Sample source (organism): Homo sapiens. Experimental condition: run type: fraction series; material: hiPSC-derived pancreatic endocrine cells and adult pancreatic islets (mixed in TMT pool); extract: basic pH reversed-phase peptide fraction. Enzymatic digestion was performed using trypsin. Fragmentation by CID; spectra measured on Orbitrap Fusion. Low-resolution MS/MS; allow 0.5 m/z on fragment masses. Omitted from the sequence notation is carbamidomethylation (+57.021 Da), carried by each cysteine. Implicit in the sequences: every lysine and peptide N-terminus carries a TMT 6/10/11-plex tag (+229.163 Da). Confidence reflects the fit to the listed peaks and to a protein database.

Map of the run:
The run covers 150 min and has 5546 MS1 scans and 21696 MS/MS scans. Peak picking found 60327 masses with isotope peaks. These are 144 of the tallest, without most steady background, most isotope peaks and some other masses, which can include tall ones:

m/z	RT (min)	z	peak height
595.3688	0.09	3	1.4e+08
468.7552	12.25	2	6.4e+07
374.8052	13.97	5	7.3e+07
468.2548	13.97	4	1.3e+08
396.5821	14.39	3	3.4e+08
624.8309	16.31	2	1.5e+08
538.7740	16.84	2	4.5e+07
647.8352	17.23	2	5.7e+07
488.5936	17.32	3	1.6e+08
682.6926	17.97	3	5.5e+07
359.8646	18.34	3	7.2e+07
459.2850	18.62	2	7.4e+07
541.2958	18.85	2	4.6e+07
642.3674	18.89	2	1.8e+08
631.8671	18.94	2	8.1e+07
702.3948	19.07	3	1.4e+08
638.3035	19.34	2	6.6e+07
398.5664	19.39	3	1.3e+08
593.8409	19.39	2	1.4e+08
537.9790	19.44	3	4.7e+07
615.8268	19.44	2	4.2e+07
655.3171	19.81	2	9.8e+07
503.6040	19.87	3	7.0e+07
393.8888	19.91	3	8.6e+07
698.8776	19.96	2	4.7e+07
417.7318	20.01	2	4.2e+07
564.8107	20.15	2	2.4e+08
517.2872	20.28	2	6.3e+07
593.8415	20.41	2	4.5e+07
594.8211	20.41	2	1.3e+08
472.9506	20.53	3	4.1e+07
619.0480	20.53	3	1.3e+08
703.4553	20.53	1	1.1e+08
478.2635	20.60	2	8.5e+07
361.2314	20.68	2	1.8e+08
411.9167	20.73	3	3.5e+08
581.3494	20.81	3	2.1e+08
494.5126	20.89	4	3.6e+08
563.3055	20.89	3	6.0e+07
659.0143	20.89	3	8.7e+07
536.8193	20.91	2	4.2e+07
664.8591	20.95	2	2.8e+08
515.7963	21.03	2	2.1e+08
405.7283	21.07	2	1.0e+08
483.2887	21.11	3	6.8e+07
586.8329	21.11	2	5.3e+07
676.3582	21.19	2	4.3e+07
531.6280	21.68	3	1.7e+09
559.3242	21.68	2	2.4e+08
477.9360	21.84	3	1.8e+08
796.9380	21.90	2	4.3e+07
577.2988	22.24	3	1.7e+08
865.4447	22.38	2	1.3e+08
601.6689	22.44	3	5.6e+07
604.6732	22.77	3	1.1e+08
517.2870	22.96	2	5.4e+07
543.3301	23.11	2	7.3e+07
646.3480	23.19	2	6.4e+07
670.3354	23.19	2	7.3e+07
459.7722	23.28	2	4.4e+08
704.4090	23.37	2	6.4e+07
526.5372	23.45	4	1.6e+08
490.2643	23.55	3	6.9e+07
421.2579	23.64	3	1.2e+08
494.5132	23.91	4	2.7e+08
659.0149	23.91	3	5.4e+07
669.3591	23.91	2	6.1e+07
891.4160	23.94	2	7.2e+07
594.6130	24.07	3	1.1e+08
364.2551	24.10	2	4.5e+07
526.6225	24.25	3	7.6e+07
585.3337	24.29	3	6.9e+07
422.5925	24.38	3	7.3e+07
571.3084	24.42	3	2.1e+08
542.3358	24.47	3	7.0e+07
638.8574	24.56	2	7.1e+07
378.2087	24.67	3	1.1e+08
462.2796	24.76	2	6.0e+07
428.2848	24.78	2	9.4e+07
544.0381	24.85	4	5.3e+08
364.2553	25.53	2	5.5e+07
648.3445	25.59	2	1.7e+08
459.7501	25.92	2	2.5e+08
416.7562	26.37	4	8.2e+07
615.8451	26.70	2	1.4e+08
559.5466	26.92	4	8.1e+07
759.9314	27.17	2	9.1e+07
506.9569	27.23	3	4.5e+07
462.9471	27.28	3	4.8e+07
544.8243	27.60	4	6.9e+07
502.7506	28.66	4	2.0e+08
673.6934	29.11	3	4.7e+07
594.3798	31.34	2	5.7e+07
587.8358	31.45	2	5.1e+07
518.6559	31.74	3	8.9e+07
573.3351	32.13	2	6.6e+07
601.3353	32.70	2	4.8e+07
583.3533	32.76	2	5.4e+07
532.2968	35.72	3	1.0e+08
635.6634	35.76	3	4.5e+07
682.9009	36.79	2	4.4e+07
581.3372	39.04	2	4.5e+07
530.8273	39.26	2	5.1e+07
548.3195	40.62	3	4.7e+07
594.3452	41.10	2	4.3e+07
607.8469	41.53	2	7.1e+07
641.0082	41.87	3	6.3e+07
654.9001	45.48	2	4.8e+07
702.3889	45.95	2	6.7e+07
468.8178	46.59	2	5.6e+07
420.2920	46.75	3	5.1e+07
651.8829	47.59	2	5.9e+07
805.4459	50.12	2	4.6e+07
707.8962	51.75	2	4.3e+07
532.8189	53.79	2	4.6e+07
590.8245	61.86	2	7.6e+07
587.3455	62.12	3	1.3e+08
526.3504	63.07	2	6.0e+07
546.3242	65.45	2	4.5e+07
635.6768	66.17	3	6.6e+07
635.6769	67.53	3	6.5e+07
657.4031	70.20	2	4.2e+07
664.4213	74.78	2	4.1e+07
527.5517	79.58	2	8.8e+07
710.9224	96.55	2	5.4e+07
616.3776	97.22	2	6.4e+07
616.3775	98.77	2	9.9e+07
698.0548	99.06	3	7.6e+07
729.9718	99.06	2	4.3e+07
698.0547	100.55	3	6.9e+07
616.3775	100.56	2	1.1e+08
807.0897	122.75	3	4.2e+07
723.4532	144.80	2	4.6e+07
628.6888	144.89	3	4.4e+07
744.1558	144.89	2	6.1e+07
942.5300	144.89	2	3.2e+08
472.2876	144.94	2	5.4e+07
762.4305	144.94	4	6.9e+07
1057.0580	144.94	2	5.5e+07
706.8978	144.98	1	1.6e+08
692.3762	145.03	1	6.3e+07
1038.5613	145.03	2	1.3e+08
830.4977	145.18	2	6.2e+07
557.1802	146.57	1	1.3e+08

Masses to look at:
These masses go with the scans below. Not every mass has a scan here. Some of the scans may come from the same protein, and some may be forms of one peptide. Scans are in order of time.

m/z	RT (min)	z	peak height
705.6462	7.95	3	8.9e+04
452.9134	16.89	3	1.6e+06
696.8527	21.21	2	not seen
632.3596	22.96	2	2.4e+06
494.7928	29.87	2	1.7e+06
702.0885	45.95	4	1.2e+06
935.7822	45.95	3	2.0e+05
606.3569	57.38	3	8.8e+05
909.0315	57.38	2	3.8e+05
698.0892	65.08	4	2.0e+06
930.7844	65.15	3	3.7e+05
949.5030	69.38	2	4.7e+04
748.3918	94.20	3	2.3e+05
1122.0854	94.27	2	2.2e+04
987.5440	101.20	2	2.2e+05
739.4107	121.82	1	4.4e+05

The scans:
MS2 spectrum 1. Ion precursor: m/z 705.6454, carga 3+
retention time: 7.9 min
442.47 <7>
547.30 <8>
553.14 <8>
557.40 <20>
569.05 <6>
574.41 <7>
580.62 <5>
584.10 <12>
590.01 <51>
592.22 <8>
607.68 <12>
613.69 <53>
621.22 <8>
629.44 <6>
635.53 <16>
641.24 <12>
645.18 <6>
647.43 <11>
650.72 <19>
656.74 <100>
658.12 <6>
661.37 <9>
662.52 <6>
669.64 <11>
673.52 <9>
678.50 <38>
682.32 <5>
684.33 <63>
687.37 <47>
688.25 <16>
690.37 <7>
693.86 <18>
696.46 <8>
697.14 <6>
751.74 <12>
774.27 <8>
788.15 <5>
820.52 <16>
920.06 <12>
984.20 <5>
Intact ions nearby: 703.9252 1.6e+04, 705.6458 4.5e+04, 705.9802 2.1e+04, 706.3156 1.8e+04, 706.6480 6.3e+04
Peptide: SQLESHSDQNM(ox)HQAEE (prob. 0.98)
Protein: Neurofilament medium polypeptide (NEFM, P07197)
Fragment matches: b15^3+ = 656.74, b14^3+ = 613.69, b13^3+ = 590.01, b4 = 687.37, b10^2+ = 678.50, b8^2+ = 557.40, b4 isotope = 688.25, b12^2+ = 820.52, b14^2+ = 920.06, b11^2+ = 751.74, b5 = 774.27, b9^2+ = 621.22

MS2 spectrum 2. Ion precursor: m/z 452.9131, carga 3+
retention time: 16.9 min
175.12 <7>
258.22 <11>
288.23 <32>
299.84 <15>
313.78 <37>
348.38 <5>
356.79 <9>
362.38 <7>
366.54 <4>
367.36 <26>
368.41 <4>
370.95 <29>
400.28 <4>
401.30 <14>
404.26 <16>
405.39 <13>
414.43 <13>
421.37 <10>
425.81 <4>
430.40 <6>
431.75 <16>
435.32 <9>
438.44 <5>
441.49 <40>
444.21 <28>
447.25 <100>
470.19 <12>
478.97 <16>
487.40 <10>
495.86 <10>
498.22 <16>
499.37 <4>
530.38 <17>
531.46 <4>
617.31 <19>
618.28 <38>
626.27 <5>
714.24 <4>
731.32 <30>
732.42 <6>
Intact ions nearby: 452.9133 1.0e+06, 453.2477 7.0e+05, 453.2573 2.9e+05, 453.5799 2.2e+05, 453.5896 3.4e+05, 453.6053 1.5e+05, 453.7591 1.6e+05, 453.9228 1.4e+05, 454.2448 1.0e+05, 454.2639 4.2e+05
Peptide: HMQNSEIIR (prob. 0.99)
Protein: Cohesin subunit SA-2 (STAG2, Q8N3U4)
Fragment matches: prec-H2O^3+ = 447.25, b3^2+ = 313.78, y2 = 288.23, y6 = 731.32, b4^2+ = 370.95, b1 = 367.36, y5 = 617.31, y4 = 530.38, b2 = 498.22, b6^2+ = 478.97, y3 = 401.30, b5^2+ = 414.43, y7-H2O^2+ = 421.37, y8^2+ = 495.86, y1 = 175.12, y7^2+ = 430.40, y6 isotope = 732.42, b3 = 626.27, b1 isotope = 368.41, y6^2+ = 366.54, b2 isotope = 499.37, y4 isotope = 531.46

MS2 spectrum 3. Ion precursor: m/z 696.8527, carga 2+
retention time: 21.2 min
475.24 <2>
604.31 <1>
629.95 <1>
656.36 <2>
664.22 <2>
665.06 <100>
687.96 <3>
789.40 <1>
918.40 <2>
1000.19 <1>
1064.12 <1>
Peptide: VAM(ox)LEENGER (prob. 0.90)
Protein: NudC domain-containing protein 3 (NUDCD3, Q8IVD9)
Fragment matches: prec-H2O^2+ = 687.96, y4 = 475.24, b6 = 918.40, b5 = 789.40

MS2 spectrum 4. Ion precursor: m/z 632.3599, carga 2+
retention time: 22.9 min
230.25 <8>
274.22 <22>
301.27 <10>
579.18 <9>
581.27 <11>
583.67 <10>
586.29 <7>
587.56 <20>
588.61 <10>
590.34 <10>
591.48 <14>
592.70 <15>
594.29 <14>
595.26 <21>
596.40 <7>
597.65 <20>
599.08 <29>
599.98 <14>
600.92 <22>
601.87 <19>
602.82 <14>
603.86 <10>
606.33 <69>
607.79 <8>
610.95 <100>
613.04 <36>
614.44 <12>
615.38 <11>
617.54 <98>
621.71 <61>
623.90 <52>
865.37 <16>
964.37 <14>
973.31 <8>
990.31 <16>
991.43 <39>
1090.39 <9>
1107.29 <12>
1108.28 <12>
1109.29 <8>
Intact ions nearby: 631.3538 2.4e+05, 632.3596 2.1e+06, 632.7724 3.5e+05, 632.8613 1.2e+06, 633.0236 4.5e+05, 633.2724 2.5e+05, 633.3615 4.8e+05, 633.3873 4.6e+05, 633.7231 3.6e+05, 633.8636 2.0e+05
Peptide: AVSVSSTEVR (prob. 0.90)
Protein: Immunoglobulin superfamily DCC subclass member 3 (IGDCC3, Q8IVU1)
Fragment matches: y2 = 274.22, y5 = 591.48, b1 = 301.27, b4 = 586.29

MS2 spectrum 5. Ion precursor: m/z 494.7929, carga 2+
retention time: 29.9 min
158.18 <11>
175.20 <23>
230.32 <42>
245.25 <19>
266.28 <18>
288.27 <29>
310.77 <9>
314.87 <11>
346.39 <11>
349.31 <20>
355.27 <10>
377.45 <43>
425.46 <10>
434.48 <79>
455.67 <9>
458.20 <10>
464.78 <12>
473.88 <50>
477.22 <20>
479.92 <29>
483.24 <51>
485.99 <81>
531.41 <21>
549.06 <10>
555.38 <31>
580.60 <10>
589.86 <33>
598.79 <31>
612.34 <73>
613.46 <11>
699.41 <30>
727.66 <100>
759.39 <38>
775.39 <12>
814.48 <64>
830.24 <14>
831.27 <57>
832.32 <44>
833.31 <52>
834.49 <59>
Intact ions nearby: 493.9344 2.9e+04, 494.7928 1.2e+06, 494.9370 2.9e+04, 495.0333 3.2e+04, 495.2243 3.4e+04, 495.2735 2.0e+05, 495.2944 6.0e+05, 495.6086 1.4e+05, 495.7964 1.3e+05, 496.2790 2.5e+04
Peptide: FGPPVSR (prob. 0.98)
Protein: EKC/KEOPS complex subunit LAGE3 (LAGE3, Q14657)
Fragment matches: b5 = 727.66, prec-H2O^2+ = 485.99, b2 = 434.48, y6 = 612.34, b6 = 814.48, b1 = 377.45, y5 = 555.38, y1 = 175.20, b3 = 531.41, a1 = 349.31, y2-NH3 = 245.25, y1-NH3 = 158.18, y6 isotope = 613.46, y4 = 458.20

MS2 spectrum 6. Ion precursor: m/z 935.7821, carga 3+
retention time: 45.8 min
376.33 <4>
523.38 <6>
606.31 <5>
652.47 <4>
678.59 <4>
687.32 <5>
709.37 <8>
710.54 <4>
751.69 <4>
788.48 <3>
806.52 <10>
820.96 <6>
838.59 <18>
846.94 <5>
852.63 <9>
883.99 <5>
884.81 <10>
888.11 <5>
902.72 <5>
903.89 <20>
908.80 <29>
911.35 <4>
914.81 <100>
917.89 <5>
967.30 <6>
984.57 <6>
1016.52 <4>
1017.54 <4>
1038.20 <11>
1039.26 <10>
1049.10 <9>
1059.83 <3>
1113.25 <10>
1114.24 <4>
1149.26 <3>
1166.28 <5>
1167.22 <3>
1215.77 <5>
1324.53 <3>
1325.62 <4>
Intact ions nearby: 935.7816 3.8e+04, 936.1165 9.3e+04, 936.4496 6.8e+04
Peptide: SQLESHSDQNM(ox)HQAEEWFK (prob. 0.99)
Protein: Neurofilament medium polypeptide (NEFM, P07197)
Fragment matches: y4 or y11-NH3^2+ = 838.59, y6 = 1038.20, b13^2+ = 884.81, b8 = 1113.25, b16^2+ = 1049.10, y3 = 709.37, b15^2+ = 984.57, y2 = 523.38, y5 = 967.30, b4 = 687.32, y11^2+ = 846.94, b8 isotope = 1114.24, b11^2+ = 751.69, y1 = 376.33, b6 = 911.35, y3 isotope = 710.54, y14^2+ = 1016.52, y15^2+ = 1059.83

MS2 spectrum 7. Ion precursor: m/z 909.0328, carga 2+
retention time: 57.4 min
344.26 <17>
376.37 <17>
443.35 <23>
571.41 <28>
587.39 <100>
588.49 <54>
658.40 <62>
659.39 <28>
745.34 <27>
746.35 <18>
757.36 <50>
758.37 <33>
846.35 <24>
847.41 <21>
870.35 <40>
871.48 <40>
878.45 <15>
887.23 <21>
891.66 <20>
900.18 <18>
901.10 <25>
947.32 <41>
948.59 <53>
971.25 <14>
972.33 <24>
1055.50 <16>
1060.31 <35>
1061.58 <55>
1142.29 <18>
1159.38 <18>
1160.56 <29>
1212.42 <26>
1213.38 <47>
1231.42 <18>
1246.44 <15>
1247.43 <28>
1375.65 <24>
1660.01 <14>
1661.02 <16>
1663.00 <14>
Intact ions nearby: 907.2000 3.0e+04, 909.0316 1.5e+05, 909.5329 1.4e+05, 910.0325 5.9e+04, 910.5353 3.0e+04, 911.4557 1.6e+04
Peptide: NVQSVITTSAPNK (prob. 0.99)
Protein: Integrator complex subunit 2 (INTS2, Q9H0H0)
Fragment matches: y3 = 587.39, y4 or b4 = 658.40, b5 = 757.36, y7 = 947.32, b6 = 870.35, y8 = 1060.31, b3 = 571.41, y5 = 745.34, b10-H2O = 1212.42, y6 = 846.35, b2 = 443.35, b9 or y9 = 1159.38, prec-H2O^2+ = 900.18, y1 = 376.37, b1 = 344.26, b8-NH3 = 1055.50, y10 = 1246.44, b7 = 971.25

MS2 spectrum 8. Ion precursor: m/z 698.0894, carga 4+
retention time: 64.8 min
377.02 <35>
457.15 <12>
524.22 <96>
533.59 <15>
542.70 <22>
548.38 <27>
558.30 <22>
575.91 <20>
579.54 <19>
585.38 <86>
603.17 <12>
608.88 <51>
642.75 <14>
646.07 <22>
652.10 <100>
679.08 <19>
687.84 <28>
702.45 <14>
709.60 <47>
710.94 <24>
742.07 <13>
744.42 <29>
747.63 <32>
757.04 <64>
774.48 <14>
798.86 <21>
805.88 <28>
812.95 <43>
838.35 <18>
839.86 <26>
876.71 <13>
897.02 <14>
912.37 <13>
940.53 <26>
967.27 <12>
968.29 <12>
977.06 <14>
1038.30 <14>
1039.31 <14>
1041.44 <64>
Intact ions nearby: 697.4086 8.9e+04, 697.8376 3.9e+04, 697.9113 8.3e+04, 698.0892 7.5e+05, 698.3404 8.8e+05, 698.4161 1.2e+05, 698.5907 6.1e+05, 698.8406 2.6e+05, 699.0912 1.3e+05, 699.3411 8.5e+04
Against scan 6, the neutral mass is about 16.00 Da lighter. The peaks in common include scan 6's y3. Shifted by that mass, divided by the ion's charge: that scan's b13^2+ to 876.71, b16^2+ to 1041.44.
Peptide: SQLESHSDQNMHQAEEWFK (prob. 0.90)
Protein: Neurofilament medium polypeptide (NEFM, P07197)
Fragment matches: b16^2+ = 1041.44, y3 = 709.60, b3 = 558.30, y4 = 838.35, b5 = 774.48, b14^2+ = 912.37, b13^2+ = 876.71

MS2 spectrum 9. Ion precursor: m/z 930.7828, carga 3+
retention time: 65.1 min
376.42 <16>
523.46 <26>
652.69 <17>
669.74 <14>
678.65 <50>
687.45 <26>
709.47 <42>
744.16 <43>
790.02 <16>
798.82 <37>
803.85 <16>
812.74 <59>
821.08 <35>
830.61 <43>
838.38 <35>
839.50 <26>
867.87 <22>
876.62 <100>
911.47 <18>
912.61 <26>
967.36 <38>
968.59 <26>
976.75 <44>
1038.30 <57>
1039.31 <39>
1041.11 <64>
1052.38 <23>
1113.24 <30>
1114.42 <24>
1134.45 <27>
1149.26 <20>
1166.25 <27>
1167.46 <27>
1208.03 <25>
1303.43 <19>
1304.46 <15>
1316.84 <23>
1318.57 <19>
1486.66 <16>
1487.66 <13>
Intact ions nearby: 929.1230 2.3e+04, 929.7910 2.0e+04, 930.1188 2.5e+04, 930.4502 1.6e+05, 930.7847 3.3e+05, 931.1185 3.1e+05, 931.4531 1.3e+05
Compared with scan 8, this peptide measures about 1.00 Da heavier. Shared peaks include that scan's b13^2+, b14^2+, b16^2+, y3 and y4.
Peptide: SQLESHSDQN(deam)MHQAEEWFK (prob. 0.60) / SQLESHSDQNMHQ(deam)AEEWFK (prob. 0.15) / SQLESHSDQ(deam)NMHQAEEWFK (prob. 0.10)
Protein: Neurofilament medium polypeptide (NEFM, P07197)
Fragment matches (best match): b13^2+ = 876.62, b16^2+ = 1041.11, b12^2+ = 812.74, y6 = 1038.30, b10^2+ = 678.65, b15^2+ = 976.75, b11^2+ = 744.16, y3 = 709.47, y6 isotope = 1039.31, y5 = 967.36, y4 = 838.38, b8 = 1113.24, y7 = 1166.25, b17^2+ = 1134.45, y2 = 523.46, b4 = 687.45, b14^2+ = 912.61, b18^2+ = 1208.03, b8 isotope = 1114.42, y15^2+ = 1052.38, b13-H2O^2+ = 867.87, y8 = 1303.43, b6 = 911.47, y1 = 376.42, b12-H2O^2+ = 803.85, y8 isotope = 1304.46, b10-H2O^2+ = 669.74

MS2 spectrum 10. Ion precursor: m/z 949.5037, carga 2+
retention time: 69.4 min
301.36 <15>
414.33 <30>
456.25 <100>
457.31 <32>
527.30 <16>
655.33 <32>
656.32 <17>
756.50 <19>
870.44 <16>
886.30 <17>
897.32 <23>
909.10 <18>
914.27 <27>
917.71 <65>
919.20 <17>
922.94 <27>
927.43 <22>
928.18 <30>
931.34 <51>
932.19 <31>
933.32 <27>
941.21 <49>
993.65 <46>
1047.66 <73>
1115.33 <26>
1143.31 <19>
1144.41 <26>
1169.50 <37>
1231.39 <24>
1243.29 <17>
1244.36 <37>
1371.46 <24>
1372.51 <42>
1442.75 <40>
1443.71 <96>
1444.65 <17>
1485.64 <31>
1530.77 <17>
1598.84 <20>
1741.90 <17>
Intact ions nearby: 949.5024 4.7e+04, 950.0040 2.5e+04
Peptide: ALIQTCLNSPDSPPR (prob. 0.99)
Protein: Serum response factor (SRF, P11831)
Fragment matches: y4 = 456.25, b11 = 1442.75, y4 isotope = 457.31, b4 = 655.33, b2 = 414.33, y12 = 1371.46, a13 = 1598.84, b5 = 756.50, b4 isotope = 656.32, b3 = 527.30, b1 = 301.36

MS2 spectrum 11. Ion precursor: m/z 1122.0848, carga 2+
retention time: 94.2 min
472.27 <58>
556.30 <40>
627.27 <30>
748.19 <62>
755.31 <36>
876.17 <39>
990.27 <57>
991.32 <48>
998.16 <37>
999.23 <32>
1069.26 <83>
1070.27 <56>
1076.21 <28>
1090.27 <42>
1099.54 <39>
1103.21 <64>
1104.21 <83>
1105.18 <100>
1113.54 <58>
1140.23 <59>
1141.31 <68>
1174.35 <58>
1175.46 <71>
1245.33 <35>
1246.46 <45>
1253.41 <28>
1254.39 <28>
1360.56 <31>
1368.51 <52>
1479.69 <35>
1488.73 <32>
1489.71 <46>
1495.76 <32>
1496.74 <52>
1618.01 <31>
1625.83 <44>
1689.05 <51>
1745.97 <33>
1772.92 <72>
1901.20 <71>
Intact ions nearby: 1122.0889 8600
Peptide: IEFEQNLAANEQAGPINR (prob. 0.99)
Protein: E3 ubiquitin-protein ligase BRE1B (RNF40, O75150)
Fragment matches: y10 = 1069.26, b7 = 1103.21, b4 = 748.19, y11 = 1140.23, b8 = 1174.35, b2 = 472.27, b6 = 990.27, y10 isotope = 1070.27, y5 = 556.30, b5 = 876.17, y9 = 998.16, y7 = 755.31, b9 = 1245.33, y14 = 1495.76, y6 or y12^2+ = 627.27, y12 = 1253.41

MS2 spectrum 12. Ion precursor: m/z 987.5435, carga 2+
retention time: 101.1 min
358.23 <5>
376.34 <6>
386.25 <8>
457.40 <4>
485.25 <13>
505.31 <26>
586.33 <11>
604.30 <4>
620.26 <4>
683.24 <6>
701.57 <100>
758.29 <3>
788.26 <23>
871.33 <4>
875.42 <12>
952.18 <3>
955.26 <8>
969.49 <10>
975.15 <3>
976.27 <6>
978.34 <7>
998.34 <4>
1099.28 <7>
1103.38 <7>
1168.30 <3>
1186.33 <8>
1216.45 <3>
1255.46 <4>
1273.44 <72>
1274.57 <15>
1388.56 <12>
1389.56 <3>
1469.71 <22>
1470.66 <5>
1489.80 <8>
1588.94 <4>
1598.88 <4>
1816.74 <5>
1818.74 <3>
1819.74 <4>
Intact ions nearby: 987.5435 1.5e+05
Peptide: GVVTN(deam)GLDLSPADEK (prob. 0.98)
Protein: Neurofilament medium polypeptide (NEFM, P07197)
Fragment matches: b5 = 701.57, y10 = 1273.44, y2 = 505.31, y5 = 788.26, b13 = 1469.71, y10 isotope = 1274.57, b3 = 485.25, y6 = 875.42, y11 = 1388.56, b4 = 586.33, b8-NH3 = 969.49, b2 = 386.25, b10 = 1186.33, y12 = 1489.80, prec-H2O^2+ = 978.34, y8 = 1103.38, y1 = 376.34, b5-H2O = 683.24, b13 isotope = 1470.66, b7 = 871.33, y13 = 1588.94, y3 = 620.26, a3 = 457.40, b14 = 1598.88, y9 = 1216.45, y11 isotope = 1389.56, b6 = 758.29

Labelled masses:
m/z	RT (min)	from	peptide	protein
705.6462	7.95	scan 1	SQLESHSDQNM(ox)HQAEE	NEFM
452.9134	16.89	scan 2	HMQNSEIIR	STAG2
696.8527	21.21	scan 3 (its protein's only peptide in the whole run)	VAM(ox)LEENGER	NUDCD3 (rests on one peptide)
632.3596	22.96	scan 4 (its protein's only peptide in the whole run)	AVSVSSTEVR	IGDCC3 (rests on one peptide)
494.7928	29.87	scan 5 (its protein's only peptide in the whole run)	FGPPVSR	LAGE3 (rests on one peptide)
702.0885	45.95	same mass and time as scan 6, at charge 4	SQLESHSDQNM(ox)HQAEEWFK	NEFM
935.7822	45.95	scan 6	SQLESHSDQNM(ox)HQAEEWFK	NEFM
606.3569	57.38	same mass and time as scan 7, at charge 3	NVQSVITTSAPNK	INTS2
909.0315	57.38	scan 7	NVQSVITTSAPNK	INTS2
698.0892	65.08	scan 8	SQLESHSDQNMHQAEEWFK	NEFM
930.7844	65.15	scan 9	SQLESHSDQN(deam)MHQAEEWFK (uncertain)	NEFM
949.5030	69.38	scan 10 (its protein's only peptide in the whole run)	ALIQTCLNSPDSPPR	SRF (rests on one peptide)
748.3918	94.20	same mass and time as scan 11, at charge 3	IEFEQNLAANEQAGPINR	RNF40
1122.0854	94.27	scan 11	IEFEQNLAANEQAGPINR	RNF40
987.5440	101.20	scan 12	GVVTN(deam)GLDLSPADEK	NEFM
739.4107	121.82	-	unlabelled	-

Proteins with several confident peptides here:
- Scans 1, 6, 8, 9 and 12: 3 peptides of Neurofilament medium polypeptide (NEFM, P07197). These scans cover residues 275-293 and 828-842 of its 916 residues.